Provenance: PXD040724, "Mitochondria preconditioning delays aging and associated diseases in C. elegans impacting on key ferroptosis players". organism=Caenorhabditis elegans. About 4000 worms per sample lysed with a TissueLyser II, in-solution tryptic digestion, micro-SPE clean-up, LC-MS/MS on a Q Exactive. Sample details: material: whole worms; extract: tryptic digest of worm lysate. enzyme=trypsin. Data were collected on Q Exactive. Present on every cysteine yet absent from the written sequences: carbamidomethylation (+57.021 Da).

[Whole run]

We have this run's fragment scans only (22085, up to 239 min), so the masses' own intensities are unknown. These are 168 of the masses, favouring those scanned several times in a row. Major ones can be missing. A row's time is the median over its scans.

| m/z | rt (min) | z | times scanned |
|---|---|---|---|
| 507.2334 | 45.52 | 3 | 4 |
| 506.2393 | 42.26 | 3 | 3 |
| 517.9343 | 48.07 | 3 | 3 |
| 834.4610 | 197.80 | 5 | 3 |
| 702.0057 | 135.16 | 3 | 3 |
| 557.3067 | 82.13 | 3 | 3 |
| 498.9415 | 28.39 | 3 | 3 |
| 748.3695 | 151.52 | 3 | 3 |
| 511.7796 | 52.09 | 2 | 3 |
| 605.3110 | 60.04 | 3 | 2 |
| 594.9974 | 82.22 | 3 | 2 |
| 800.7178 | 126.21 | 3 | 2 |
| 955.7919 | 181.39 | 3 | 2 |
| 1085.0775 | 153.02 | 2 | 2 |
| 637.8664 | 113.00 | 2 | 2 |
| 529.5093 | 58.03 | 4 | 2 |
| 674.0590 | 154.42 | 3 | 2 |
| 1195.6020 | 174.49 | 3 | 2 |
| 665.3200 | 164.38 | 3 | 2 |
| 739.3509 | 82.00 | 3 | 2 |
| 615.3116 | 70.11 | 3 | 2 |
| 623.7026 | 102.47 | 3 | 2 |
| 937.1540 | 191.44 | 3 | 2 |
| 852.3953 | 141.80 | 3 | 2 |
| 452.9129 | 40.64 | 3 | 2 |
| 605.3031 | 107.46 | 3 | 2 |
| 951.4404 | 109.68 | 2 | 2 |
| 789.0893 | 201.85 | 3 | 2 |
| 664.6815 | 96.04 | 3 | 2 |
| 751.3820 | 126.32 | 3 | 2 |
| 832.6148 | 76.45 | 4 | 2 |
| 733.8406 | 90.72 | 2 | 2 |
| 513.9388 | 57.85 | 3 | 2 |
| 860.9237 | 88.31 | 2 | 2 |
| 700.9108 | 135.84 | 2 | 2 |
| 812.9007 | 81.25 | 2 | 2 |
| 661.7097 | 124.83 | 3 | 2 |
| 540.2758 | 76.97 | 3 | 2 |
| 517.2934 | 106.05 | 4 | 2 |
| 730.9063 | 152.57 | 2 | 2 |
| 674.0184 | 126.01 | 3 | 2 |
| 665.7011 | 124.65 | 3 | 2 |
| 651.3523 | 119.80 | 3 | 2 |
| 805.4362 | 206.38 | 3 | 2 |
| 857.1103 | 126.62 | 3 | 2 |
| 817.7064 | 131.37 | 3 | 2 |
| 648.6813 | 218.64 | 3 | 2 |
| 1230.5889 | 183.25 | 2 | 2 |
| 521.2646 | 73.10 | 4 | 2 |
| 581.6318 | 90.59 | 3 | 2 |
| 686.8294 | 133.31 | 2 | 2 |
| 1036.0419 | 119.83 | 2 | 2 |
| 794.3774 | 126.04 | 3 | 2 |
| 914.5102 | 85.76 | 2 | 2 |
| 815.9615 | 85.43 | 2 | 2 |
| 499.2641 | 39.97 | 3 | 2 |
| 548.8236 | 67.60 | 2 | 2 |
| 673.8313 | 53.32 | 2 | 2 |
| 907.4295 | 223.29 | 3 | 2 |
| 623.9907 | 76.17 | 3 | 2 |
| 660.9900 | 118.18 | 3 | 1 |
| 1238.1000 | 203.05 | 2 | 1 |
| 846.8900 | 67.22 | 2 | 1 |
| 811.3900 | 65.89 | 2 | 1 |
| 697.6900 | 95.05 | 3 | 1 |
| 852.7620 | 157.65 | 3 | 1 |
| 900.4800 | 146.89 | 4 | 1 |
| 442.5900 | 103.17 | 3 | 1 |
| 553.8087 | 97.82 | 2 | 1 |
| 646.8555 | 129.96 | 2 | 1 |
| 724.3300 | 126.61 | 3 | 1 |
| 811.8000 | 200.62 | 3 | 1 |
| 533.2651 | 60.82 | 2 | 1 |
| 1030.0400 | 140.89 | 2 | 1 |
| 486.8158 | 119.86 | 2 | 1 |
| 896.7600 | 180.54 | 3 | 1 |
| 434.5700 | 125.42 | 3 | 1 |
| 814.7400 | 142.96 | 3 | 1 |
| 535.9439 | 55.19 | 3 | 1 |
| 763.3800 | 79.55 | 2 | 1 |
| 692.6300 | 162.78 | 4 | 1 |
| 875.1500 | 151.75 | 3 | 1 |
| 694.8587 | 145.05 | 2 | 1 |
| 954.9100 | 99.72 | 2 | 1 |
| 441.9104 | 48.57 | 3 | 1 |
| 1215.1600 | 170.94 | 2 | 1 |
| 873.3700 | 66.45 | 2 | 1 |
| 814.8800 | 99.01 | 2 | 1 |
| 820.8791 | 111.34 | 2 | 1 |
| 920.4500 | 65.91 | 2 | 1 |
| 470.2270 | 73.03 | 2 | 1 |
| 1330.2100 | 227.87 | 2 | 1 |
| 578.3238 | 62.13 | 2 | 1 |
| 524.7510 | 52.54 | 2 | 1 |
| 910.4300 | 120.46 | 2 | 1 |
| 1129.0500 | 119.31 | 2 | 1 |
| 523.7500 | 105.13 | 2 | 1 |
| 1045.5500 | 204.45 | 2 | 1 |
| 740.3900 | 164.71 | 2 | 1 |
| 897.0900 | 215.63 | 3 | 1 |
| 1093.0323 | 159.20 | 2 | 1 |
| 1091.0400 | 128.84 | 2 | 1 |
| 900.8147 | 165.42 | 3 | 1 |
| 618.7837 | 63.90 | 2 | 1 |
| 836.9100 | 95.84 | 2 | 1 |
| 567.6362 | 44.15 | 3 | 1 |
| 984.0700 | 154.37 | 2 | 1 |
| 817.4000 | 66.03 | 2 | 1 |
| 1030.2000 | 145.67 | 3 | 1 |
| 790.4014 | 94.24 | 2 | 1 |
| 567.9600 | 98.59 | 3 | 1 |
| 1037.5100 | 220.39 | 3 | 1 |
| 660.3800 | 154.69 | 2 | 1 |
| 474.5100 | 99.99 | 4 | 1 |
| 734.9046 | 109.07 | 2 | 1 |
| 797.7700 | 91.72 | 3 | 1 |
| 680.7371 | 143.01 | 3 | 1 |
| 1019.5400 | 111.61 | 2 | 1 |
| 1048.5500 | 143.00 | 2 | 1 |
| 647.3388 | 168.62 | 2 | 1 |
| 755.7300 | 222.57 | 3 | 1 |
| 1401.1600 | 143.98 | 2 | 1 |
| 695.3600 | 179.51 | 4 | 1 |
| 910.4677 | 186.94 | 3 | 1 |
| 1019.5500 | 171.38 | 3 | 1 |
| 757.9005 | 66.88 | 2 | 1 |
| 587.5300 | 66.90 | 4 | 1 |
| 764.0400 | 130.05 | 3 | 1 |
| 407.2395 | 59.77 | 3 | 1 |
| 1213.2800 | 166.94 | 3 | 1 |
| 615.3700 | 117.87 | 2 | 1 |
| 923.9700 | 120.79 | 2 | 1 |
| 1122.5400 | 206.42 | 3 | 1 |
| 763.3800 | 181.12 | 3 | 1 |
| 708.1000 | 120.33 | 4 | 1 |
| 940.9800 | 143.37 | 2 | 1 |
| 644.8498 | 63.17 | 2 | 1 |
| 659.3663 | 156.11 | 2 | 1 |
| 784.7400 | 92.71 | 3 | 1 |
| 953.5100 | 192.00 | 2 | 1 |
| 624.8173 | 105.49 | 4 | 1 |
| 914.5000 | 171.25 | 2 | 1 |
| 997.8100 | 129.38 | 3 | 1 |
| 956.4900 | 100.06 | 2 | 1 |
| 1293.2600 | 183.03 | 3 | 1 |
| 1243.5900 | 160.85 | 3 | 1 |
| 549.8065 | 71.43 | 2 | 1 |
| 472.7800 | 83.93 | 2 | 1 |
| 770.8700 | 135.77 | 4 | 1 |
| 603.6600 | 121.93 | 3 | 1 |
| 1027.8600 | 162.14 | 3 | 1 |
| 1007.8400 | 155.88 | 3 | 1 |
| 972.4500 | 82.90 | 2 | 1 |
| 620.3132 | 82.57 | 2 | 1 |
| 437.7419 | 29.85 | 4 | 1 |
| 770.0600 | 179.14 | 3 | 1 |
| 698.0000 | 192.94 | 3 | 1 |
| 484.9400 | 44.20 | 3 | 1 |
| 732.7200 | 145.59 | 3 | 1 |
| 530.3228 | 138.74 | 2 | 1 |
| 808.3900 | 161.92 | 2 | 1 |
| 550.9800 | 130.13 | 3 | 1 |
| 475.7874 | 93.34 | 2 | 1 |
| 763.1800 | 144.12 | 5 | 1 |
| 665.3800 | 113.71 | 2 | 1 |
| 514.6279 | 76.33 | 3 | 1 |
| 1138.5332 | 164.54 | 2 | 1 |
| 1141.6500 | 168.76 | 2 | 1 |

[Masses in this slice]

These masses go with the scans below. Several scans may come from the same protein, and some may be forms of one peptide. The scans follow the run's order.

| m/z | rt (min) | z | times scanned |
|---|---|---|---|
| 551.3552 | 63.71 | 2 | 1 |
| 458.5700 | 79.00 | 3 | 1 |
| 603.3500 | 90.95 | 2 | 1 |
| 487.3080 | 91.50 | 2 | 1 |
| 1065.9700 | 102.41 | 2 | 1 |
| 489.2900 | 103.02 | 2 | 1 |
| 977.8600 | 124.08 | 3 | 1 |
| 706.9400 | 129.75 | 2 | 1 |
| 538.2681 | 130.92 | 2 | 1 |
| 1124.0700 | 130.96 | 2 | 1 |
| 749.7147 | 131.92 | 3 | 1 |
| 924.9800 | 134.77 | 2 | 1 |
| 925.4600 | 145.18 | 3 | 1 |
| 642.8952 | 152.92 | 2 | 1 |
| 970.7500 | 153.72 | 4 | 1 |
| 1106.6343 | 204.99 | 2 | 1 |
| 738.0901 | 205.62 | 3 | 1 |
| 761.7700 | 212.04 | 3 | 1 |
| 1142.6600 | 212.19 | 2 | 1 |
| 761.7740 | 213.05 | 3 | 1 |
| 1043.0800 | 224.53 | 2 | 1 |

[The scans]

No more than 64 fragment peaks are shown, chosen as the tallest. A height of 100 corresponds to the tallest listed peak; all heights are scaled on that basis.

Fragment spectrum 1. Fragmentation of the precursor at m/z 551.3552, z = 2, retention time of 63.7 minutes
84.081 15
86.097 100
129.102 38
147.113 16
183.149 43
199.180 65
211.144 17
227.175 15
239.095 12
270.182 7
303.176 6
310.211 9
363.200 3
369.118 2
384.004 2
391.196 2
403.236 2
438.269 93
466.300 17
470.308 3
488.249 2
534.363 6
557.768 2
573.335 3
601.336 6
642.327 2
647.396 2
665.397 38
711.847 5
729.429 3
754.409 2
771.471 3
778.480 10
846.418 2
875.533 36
Shortlist:
1) LIPIGYGIKK, probability 90%
Source protein: Probable elongation factor 1-beta/1-delta 2 (eef-1B.2, Q9U2H9) (or a close relative)
Peak annotations: 86.097 is imm L/I, 438.269 is y8 2+, 199.180 is a2, 183.149 is int(IP-CO), 665.397 is y6, 129.102 is y1-H2O, 875.533 is y8, 211.144 is int(IP), 147.113 is y1, 227.175 is b2, 84.081 is imm K-NH3, 778.480 is y7, 601.336 is int(PIGYGI), 488.249 is int(PIGYG), 391.196 is int(IGYG)

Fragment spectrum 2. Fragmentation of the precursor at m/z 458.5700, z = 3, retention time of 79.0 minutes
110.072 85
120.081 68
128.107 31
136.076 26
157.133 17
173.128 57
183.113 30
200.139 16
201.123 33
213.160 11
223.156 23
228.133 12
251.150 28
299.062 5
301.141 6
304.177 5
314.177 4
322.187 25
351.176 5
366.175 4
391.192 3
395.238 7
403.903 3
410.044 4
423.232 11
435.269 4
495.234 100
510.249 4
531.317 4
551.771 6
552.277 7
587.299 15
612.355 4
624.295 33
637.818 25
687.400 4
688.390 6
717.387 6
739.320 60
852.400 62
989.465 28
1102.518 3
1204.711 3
Shortlist:
1) VTAIHIDNGFMR, probability 98%
Source protein: Probable GMP synthase [glutamine-hydrolyzing] (gmps-1, Q09580)
Peak annotations: 495.234 is y8 2+, 110.072 is imm H, 120.081 is imm F, 852.400 is y7, 739.320 is y6, 173.128 is a2, 624.295 is y5, 201.123 is b2, 183.113 is b2-H2O, 989.465 is y8, 251.150 is int(IH), 322.187 is int(AIH), 637.818 is y11 2+, 223.156 is int(IH-CO), 587.299 is y10 2+, 423.232 is int(TAIH), 552.277 is y9 2+ iso1, 551.771 is y9 2+, 510.249 is y4, 366.175 is int(HID), 435.269 is int(AIHI)

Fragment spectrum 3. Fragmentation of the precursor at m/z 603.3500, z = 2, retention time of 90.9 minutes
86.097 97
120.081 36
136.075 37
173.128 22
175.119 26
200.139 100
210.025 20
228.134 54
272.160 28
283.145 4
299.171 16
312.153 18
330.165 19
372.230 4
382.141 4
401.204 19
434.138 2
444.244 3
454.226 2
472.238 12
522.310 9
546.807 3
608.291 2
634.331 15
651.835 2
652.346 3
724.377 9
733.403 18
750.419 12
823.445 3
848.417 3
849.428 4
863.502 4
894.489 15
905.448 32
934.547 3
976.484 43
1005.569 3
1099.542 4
Shortlist:
1) SLAALDLPIHR, probability 85%
Source protein: Probable GMP synthase [glutamine-hydrolyzing] (gmps-1, Q09580)
Peak annotations: 86.097 is imm L/I, 272.160 is b3, 175.119 is y1, 173.128 is a2, 733.403 is y6-NH3, 750.419 is y6, 522.310 is y4, 863.502 is y7, 1005.569 is y9, 934.547 is y8
Probable second peptide in the scan: NLAGDVCSIVR (2+), giving 228.134 is b2, 299.171 is b3, 634.331 is y5, 848.417 is y7, 905.448 is y8, 976.484 is y9

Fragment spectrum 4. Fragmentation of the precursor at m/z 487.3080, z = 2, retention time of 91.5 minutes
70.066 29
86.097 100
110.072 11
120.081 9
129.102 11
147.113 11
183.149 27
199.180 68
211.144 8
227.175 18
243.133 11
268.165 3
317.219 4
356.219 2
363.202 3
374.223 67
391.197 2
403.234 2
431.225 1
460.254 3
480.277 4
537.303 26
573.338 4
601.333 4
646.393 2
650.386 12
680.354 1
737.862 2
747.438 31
Against scan 1, the neutral mass is about 128.09 Da lighter. The peaks in common include scan 1's b2 and y1. Moved by the same mass, divided by the ion's charge: scan 1's y6 to 537.303 (y5 here), y7 to 650.386 (y6 here), y8 to 747.438 (y7 here), y8 2+ to 374.223 (y7 2+ here).
Shortlist:
1) LIPIGYGIK, probability 99%
Source protein: Probable elongation factor 1-beta/1-delta 2 (eef-1B.2, Q9U2H9) (or a close relative)
Peak annotations: 86.097 is imm L/I, 199.180 is a2, 374.223 is y7 2+, 747.438 is y7, 70.066 is imm P, 183.149 is int(IP-CO), 537.303 is y5, 227.175 is b2, 650.386 is y6, 129.102 is y1-H2O, 147.113 is y1, 211.144 is int(IP), 317.219 is y3, 601.333 is int(PIGYGI), 480.277 is y4, 268.165 is int(PIG), 391.197 is int(IGYG), 431.225 is int(PIGY)

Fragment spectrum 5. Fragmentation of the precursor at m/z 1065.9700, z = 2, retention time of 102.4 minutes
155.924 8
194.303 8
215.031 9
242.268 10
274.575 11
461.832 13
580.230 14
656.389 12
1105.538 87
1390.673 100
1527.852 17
Shortlist:
1) GTEYECPSTPLQCIEMSK isolated at M+1, probability 60%
Source protein: EGF-like domain-containing protein (gldi-2, Q7JP80), if the peptide is right
Peak annotations: 1390.673 is y12, 1105.538 is y9, 580.230 is b5

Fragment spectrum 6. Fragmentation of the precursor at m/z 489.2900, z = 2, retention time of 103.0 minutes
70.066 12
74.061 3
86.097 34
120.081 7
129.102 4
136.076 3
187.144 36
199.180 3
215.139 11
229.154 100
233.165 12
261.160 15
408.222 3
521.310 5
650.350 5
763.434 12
Shortlist:
1) TLIELGGFK, probability 99%
Source protein: Probable GMP synthase [glutamine-hydrolyzing] (gmps-1, Q09580)
Peak annotations: 187.144 is a2, 86.097 is imm L/I, 261.160 is y5 2+, 763.434 is y7, 215.139 is b2, 120.081 is imm F, 521.310 is y5, 650.350 is y6, 129.102 is y1-H2O, 408.222 is y4, 74.061 is a1

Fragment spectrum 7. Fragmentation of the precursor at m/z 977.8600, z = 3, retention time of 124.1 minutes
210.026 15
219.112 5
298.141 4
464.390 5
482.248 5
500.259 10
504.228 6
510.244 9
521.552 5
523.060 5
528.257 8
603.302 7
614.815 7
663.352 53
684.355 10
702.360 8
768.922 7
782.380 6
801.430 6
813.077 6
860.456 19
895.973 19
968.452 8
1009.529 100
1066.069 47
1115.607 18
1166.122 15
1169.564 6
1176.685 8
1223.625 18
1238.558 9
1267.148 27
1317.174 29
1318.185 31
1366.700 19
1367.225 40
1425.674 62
Shortlist: no peptide assigned

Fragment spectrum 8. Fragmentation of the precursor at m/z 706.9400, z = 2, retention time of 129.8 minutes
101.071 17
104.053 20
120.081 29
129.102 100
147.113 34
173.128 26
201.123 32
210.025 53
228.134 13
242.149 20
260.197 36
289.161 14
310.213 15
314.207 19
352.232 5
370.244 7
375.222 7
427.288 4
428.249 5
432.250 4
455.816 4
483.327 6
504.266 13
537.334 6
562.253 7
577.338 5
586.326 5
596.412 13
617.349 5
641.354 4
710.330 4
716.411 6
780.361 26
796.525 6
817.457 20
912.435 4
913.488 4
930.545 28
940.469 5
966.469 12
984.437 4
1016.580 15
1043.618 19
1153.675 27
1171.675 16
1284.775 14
Shortlist:
1) KLQIITVIEDLK, probability 99%
Source protein: Probable elongation factor 1-beta/1-delta 2 (eef-1B.2, Q9U2H9) (or a close relative)
Peak annotations: 129.102 is y1-H2O, 260.197 is y2, 147.113 is y1, 930.545 is y8, 1153.675 is b10, 817.457 is y7, 314.207 is int(ITV), 1043.618 is y9, 101.071 is imm Q, 1171.675 is y10, 1284.775 is y11, 504.266 is y4, 596.412 is b5, 370.244 is b3, 375.222 is y3, 716.411 is y6, 483.327 is b4, 796.525 is b7, 352.232 is b3-H2O, 577.338 is b10 2+, 617.349 is y5, 427.288 is int(IITV)

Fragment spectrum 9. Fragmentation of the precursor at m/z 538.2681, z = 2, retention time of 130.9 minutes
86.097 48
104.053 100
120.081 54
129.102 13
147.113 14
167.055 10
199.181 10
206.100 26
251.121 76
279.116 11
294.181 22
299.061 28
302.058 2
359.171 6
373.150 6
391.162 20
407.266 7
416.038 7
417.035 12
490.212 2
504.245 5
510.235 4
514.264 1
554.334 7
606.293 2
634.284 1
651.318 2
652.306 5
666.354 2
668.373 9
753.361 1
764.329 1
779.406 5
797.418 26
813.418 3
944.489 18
Shortlist:
1) MFENFLFK, probability 99%
Source protein: Probable GMP synthase [glutamine-hydrolyzing] (gmps-1, Q09580)
Peak annotations: 104.053 is imm M, 251.121 is a2, 120.081 is imm F, 86.097 is imm L/I, 797.418 is y6, 294.181 is y2, 391.162 is int(FEN), 944.489 is y7, 147.113 is y1, 129.102 is y1-H2O, 279.116 is b2, 668.373 is y5, 407.266 is y3, 554.334 is y4, 373.150 is int(FEN-H2O), 779.406 is y6-H2O, 504.245 is int(ENFL)

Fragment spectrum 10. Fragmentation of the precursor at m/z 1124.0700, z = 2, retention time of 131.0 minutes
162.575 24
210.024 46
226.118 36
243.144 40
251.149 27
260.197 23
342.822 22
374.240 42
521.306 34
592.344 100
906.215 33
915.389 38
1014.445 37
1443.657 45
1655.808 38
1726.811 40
Shortlist:
1) ITGDFEDHVQSVDIVAFNKI, probability 90%
Source protein: Probable elongation factor 1-beta/1-delta 2 (eef-1B.2, Q9U2H9) (or a close relative)
Peak annotations: 592.344 is y5, 1443.657 is b13, 374.240 is y3, 243.144 is int(NK), 1726.811 is b16, 915.389 is b8, 1655.808 is b15, 1014.445 is b9, 521.306 is y4, 260.197 is y2

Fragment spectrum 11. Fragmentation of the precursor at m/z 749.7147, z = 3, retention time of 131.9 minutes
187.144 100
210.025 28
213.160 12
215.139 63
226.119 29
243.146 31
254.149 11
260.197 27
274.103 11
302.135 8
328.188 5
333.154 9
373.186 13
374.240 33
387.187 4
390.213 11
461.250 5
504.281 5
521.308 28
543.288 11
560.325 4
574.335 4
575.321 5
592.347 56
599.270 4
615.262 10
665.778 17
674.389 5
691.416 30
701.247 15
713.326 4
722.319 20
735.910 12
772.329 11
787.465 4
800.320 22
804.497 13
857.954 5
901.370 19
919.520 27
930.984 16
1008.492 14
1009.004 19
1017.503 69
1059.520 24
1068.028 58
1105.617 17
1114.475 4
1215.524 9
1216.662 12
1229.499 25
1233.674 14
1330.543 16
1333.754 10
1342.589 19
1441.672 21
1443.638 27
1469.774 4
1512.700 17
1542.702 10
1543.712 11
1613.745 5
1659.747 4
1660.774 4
The same neutral mass as scan 10, in a different charge state. Shared peaks include that scan's b13, y2, y3, y4 and y5.
Shortlist:
1) ITGDFEDHVQSVDIVAFNKI, probability 99%
Source protein: Probable elongation factor 1-beta/1-delta 2 (eef-1B.2, Q9U2H9) (or a close relative)
Peak annotations: 187.144 is a2, 215.139 is b2, 592.347 is y5, 374.240 is y3, 243.146 is int(NK), 691.416 is y6, 521.308 is y4, 1443.638 is b13, 919.520 is y8, 260.197 is y2, 722.319 is b13 2+, 1105.617 is y10, 930.984 is y16 2+, 1233.674 is y11, 1008.492 is y18-NH3 2+, 804.497 is y7, 213.160 is int(IV), 1216.662 is y11-NH3, 254.149 is b3-H2O, 390.213 is int(FNK), 274.103 is int(TGD), 333.154 is int(AFN), 302.135 is int(SVD), 575.321 is y5-NH3, 674.389 is y6-NH3, 328.188 is int(VDI), 461.250 is int(AFNK), 504.281 is y4-NH3, 713.326 is b13-H2O 2+, 387.187 is b4, 787.465 is y7-NH3

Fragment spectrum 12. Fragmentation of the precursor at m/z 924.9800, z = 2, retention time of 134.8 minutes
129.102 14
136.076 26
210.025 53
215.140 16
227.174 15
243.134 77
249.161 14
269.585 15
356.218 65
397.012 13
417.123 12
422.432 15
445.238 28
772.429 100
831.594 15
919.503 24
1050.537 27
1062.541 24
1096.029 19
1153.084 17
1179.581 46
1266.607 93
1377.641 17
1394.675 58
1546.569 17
Shortlist:
1) ELLVQSEMFPLNTTAR, probability 99%
Source protein: Probable GMP synthase [glutamine-hydrolyzing] (gmps-1, Q09580)
Peak annotations: 772.429 is y7, 1266.607 is y11, 243.134 is b2, 356.218 is b3, 1394.675 is y12, 1179.581 is y10, 1050.537 is y9, 919.503 is y8, 1377.641 is y12-NH3, 215.140 is a2, 227.174 is int(LL)

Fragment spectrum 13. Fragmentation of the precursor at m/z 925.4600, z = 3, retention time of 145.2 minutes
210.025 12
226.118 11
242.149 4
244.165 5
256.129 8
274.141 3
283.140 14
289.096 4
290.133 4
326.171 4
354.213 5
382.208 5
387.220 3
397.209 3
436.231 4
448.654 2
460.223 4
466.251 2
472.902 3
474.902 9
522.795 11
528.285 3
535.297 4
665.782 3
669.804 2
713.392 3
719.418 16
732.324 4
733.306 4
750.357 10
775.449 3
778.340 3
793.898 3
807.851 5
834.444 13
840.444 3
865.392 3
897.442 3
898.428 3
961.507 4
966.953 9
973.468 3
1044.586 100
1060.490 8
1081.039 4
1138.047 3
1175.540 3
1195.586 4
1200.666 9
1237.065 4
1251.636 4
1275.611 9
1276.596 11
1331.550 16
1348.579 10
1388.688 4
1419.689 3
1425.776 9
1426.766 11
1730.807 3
Shortlist:
1) QCPNIHPDWEAPQGVPIDAIVFGGR isolated at M+1, probability 90%
Peak annotations: 1044.586 is y10, 719.418 is y7, 1331.550 is b11-NH3, 283.140 is int(PQG), 834.444 is y8, 226.118 is int(PQ), 522.795 is y10 2+, 1348.579 is b11, 1425.776 is y14, 1200.666 is y12, 382.208 is int(PQGV), 436.231 is y4, 733.306 is b6-NH3, 732.324 is b6-H2O, 289.096 is b2, 535.297 is y5, 326.171 is int(PID), 1081.039 is y20 2+, 665.782 is b11-H2O 2+, 865.392 is b15 2+, 397.209 is int(PIDA), 778.340 is b13-H2O 2+, 713.392 is y14 2+

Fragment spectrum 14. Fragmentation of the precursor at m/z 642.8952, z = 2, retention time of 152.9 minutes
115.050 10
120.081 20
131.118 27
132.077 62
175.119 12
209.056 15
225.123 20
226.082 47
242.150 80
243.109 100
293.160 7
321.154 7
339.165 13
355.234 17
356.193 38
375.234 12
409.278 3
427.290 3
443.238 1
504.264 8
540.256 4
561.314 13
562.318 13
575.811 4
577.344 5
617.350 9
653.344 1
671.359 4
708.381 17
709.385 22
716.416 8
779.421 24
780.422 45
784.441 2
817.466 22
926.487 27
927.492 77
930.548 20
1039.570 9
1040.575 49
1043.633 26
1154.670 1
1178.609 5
Against scan 8, this peptide measures about 128.09 Da lighter. Recurring here: that scan's y4, y5, y6, y7, y8 and y9. Moved by the same mass: scan 8's b3 to 242.150 (b2 here), b4 to 355.234 (b3 here).
Shortlist:
1) LQIITVIEDLK, probability 99%
Source protein: Probable elongation factor 1-beta/1-delta 2 (eef-1B.2, Q9U2H9) (or a close relative)
Peak annotations: 242.150 is b2, 1043.633 is y9, 817.466 is y7, 930.548 is y8, 225.123 is b2-NH3, 355.234 is b3, 617.350 is y5, 504.264 is y4, 716.416 is y6, 577.344 is y10-H2O 2+, 427.290 is int(IITV), 1154.670 is y10-NH3

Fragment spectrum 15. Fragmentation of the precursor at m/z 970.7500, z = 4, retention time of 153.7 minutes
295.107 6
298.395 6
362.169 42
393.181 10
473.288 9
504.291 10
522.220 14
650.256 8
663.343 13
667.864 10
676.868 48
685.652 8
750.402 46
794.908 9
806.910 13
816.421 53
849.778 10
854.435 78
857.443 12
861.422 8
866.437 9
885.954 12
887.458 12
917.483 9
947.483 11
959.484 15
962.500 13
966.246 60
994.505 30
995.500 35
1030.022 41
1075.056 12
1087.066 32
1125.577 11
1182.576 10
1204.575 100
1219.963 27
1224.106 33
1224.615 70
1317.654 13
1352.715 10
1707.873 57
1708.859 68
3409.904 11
Shortlist:
1) HSIVLRPFVTSDFMTGQAAIPGVHLPEETLIEMDK isolated at M+1, probability 45%
2) HSIVLRPFVTSDFMTGQ[Deamidated]AAIPGVHLPEETLIEMDK, probability 15%
Either deamidation, or the instrument picked a heavier isotope.
Source protein: Probable GMP synthase [glutamine-hydrolyzing] (gmps-1, Q09580), if the peptide is right
Peak annotations for the leading candidate: 1204.575 is y10, 854.435 is y15 2+, 966.246 is precursor-NH3 4+, 1707.873 is y15, 676.868 is b12 2+, 750.402 is b13 2+, 1030.022 is b19 2+, 994.505 is b18 2+, 522.220 is y4, 806.910 is b14-H2O 2+, 663.343 is b18 3+, 1317.654 is y11, 885.954 is b16-H2O 2+, 857.443 is b15-H2O 2+, 504.291 is int(PGVHL), 667.864 is b12-H2O 2+, 1352.715 is b12, 393.181 is y3, 866.437 is b15 2+

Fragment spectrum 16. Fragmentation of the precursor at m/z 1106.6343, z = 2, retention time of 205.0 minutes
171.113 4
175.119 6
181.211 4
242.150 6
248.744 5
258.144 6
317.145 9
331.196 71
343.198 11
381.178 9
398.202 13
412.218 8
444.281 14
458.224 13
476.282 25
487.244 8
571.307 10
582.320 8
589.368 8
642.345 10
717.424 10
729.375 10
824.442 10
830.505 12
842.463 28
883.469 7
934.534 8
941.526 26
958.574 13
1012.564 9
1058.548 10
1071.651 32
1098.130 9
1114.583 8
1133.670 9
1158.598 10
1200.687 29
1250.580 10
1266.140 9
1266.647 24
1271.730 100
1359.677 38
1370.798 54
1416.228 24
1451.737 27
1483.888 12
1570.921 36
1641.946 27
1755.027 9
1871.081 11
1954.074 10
Shortlist:
1) KVDDLASLVAELQLQLSTLR, probability 99%
Source protein: Probable elongation factor 1-beta/1-delta 2 (eef-1B.2, Q9U2H9)
Peak annotations: 1271.730 is y11, 1370.798 is y12, 1570.921 is y14, 1071.651 is y9, 1200.687 is y10, 842.463 is b8, 1641.946 is y15, 941.526 is b9, 476.282 is y4, 458.224 is b4, 958.574 is y8, 1483.888 is y13, 830.505 is y7, 343.198 is b3, 571.307 is b5, 729.375 is b7, 642.345 is b6, 824.442 is b8-H2O, 717.424 is y6, 1098.130 is precursor-NH3 2+, 1755.027 is y16, 1012.564 is b10, 589.368 is y5, 175.119 is y1, 242.150 is int(LQ), 171.113 is int(VA)

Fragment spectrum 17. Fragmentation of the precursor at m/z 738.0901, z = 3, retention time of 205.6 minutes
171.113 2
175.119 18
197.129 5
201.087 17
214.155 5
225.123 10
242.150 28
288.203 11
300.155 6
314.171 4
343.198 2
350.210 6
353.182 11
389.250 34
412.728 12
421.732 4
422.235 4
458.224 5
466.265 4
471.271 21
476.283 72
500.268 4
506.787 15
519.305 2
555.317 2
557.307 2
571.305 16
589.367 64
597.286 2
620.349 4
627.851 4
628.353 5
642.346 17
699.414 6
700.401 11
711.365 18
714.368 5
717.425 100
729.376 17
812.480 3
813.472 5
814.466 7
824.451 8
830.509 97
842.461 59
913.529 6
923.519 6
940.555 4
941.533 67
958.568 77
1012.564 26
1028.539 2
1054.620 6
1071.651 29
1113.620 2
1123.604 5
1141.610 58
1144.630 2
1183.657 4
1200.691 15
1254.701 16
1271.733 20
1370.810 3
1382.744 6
Same neutral mass as scan 16, in a different charge state. Recurring here: that scan's y5, y6, y7, y8, y9, y10, y11 and y12.
Shortlist:
1) KVDDLASLVAELQLQLSTLR, probability 99%
Source protein: Probable elongation factor 1-beta/1-delta 2 (eef-1B.2, Q9U2H9)
Peak annotations: 717.425 is y6, 830.509 is y7, 958.568 is y8, 476.283 is y4, 941.533 is b9, 589.367 is y5, 842.461 is b8, 1141.610 is b11, 389.250 is y3, 1071.651 is y9, 242.150 is int(LQ), 1012.564 is b10, 471.271 is b9 2+, 1271.733 is y11, 175.119 is y1, 711.365 is b7-H2O, 201.087 is int(AE), 729.376 is b7, 642.346 is b6, 571.305 is b5, 1254.701 is b12, 1200.691 is y10, 506.787 is b10 2+, 412.728 is b8-H2O 2+, 288.203 is y2, 700.401 is y6-NH3, 824.451 is b8-H2O, 814.466 is a8, 923.519 is b9-H2O, 913.529 is a9, 350.210 is y6-H2O 2+, 699.414 is y6-H2O, 1054.620 is y9-NH3, 300.155 is int(DLA), 1382.744 is b13, 1123.604 is b11-H2O, 458.224 is b4, 628.353 is b12 2+ iso1, 214.155 is int(LQ-CO), 422.235 is b8 2+ iso1, 421.732 is b8 2+, 1183.657 is y10-NH3, 940.555 is y8-H2O, 627.851 is b12 2+, 314.171 is int(AEL), 812.480 is y15-H2O 2+, 1370.810 is y12, 171.113 is int(VA), 343.198 is b3, 1113.620 is a11

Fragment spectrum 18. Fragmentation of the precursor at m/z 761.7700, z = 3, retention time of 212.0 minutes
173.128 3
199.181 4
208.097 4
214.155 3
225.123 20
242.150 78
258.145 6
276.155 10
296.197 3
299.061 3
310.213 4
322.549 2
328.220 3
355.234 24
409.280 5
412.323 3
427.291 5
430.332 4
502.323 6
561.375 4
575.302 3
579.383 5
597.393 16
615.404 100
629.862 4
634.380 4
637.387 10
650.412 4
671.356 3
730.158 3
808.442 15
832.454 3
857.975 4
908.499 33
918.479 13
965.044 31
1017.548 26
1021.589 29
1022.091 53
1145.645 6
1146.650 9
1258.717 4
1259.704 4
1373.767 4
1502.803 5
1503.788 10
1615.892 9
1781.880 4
Relative to scan 14, the neutral mass is about 998.51 Da heavier. Shared peaks include that scan's b2 and b3. Shifted by that mass: that scan's y4 to 1502.803 (y13 here), y5 to 1615.892 (y14 here).
Shortlist:
1) LQIITVIEDLKVSVDDLIEK, probability 99%
Source protein: Probable elongation factor 1-beta/1-delta 2 (eef-1B.2, Q9U2H9) (or a close relative)
Peak annotations: 242.150 is b2, 1022.091 is y18 2+ iso1, 908.499 is y16 2+, 965.044 is y17 2+, 1021.589 is y18 2+, 1017.548 is y9, 355.234 is b3, 225.123 is b2-NH3, 808.442 is y14 2+, 918.479 is y8, 276.155 is y2, 1615.892 is y14, 258.145 is y2-H2O, 1145.645 is y10, 502.323 is y4, 1502.803 is y13, 427.291 is int(IITV), 857.975 is y15 2+, 310.213 is int(IIT-H2O), 1258.717 is y11, 1373.767 is y12, 629.862 is y11 2+, 214.155 is a2, 328.220 is int(IIT)

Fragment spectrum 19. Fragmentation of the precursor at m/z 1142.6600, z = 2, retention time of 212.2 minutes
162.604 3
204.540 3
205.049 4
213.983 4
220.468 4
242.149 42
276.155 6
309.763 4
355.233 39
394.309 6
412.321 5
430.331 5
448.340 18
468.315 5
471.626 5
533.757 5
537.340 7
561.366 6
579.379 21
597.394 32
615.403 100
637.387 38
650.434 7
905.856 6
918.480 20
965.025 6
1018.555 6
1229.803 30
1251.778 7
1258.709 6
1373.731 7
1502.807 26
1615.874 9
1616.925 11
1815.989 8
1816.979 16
Shortlist:
1) LQIITVIEDLKVSVDDLIEK isolated at M+1, probability 90%
Source protein: Probable elongation factor 1-beta/1-delta 2 (eef-1B.2, Q9U2H9) (or a close relative)
Peak annotations: 242.149 is b2, 355.233 is b3, 1502.807 is y13, 918.480 is y8, 1816.979 is y16 iso1, 1615.874 is y14, 1815.989 is y16, 1373.731 is y12, 1258.709 is y11, 276.155 is y2, 468.315 is b4

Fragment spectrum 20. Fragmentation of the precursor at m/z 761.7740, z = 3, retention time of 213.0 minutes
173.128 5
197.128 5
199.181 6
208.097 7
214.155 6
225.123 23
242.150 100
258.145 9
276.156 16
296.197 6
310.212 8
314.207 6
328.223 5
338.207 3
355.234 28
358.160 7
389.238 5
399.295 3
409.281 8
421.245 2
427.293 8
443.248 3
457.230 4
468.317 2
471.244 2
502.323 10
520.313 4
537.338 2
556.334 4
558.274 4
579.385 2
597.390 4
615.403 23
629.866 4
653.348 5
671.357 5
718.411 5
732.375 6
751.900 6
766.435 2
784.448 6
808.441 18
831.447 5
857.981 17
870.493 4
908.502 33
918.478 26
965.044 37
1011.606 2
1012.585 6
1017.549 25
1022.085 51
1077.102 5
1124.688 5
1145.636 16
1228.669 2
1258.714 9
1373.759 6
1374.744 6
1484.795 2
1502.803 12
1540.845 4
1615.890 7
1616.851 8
The same precursor as scan 18. Shared peaks include scan 18's y11 2+, y12, y13, y14, y14 2+, y15 2+, y16 2+ and y17 2+.
Shortlist:
1) LQIITVIEDLKVSVDDLIEK, probability 99%
Source protein: Probable elongation factor 1-beta/1-delta 2 (eef-1B.2, Q9U2H9) (or a close relative)
Peak annotations: 242.150 is b2, 965.044 is y17 2+, 908.502 is y16 2+, 355.234 is b3, 918.478 is y8, 1017.549 is y9, 225.123 is b2-NH3, 808.441 is y14 2+, 857.981 is y15 2+, 276.156 is y2, 1145.636 is y10, 1502.803 is y13, 502.323 is y4, 258.145 is y2-H2O, 1258.714 is y11, 427.293 is int(IITV), 310.212 is int(IIT-H2O), 1615.890 is y14, 358.160 is int(IED), 732.375 is y6, 214.155 is a2, 751.900 is y13 2+, 296.197 is int(ITV-H2O), 1012.585 is y18-H2O 2+, 1373.759 is y12, 314.207 is int(ITV), 831.447 is y7, 328.223 is int(IIT), 1077.102 is y19-NH3 2+, 389.238 is y3, 457.230 is int(VIED), 629.866 is y11 2+, 443.248 is int(TVIE), 338.207 is b3-NH3, 468.317 is b4, 471.244 is int(IEDL), 1484.795 is y13-H2O

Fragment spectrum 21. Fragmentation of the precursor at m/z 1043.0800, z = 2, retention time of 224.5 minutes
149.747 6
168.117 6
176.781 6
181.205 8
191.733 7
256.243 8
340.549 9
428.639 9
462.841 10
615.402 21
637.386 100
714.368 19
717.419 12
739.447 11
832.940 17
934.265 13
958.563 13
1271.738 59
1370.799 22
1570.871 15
Shortlist:
1) VDDLASLVAELQLQLSTLR isolated at M+1, probability 60%
Source protein: Probable elongation factor 1-beta/1-delta 2 (eef-1B.2, Q9U2H9), if the peptide is right
Peak annotations: 1271.738 is y11, 1370.799 is y12, 714.368 is b7, 958.563 is y8, 717.419 is y6

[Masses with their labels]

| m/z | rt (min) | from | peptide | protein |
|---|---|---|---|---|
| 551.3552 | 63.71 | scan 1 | LIPIGYGIKK | eef-1B.2 (or a close relative) |
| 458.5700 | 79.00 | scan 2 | VTAIHIDNGFMR | gmps-1 |
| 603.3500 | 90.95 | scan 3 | SLAALDLPIHR | gmps-1 |
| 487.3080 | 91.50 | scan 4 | LIPIGYGIK | eef-1B.2 (or a close relative) |
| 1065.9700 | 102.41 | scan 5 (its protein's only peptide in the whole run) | GTEYECPSTPLQCIEMSK isolated at M+1 (uncertain) | gldi-2, if the peptide is right (rests on one peptide) |
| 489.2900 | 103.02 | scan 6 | TLIELGGFK | gmps-1 |
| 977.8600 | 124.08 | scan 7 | not assigned | - |
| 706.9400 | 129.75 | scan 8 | KLQIITVIEDLK | eef-1B.2 (or a close relative) |
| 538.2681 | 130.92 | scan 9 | MFENFLFK | gmps-1 |
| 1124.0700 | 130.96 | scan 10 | ITGDFEDHVQSVDIVAFNKI | eef-1B.2 (or a close relative) |
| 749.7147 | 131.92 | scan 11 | ITGDFEDHVQSVDIVAFNKI | eef-1B.2 (or a close relative) |
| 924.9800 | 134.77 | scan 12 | ELLVQSEMFPLNTTAR | gmps-1 |
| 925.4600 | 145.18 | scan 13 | QCPNIHPDWEAPQGVPIDAIVFGGR isolated at M+1 | - |
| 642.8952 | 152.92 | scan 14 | LQIITVIEDLK | eef-1B.2 (or a close relative) |
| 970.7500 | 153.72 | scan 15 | HSIVLRPFVTSDFMTGQAAIPGVHLPEETLIEMDK isolated at M+1 (only a guess) | gmps-1, if the peptide is right |
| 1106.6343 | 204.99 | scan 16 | KVDDLASLVAELQLQLSTLR | eef-1B.2 |
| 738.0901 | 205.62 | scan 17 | KVDDLASLVAELQLQLSTLR | eef-1B.2 |
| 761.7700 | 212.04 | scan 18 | LQIITVIEDLKVSVDDLIEK | eef-1B.2 (or a close relative) |
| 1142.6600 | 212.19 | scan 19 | LQIITVIEDLKVSVDDLIEK isolated at M+1 | eef-1B.2 (or a close relative) |
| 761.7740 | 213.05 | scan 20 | LQIITVIEDLKVSVDDLIEK | eef-1B.2 (or a close relative) |
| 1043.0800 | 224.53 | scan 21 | VDDLASLVAELQLQLSTLR isolated at M+1 (uncertain) | eef-1B.2, if the peptide is right |

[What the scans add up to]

- Scans 1, 4, 8, 10, 11, 14, 16, 17, 18, 19 and 20: 7 peptides of Probable elongation factor 1-beta/1-delta 2 (eef-1B.2, Q9U2H9). These scans cover residues 92-111 and 214-263 of its 263 residues. 6 of the peptides could also come from a close relative. Scan 21 may belong here too.
- Scans 2, 3, 6, 9 and 12: 5 peptides of Probable GMP synthase [glutamine-hydrolyzing] (gmps-1, Q09580). These scans cover residues 80-104, 238-245, 301-312 and 322-332 of its 745 residues. Scan 15 may belong here too.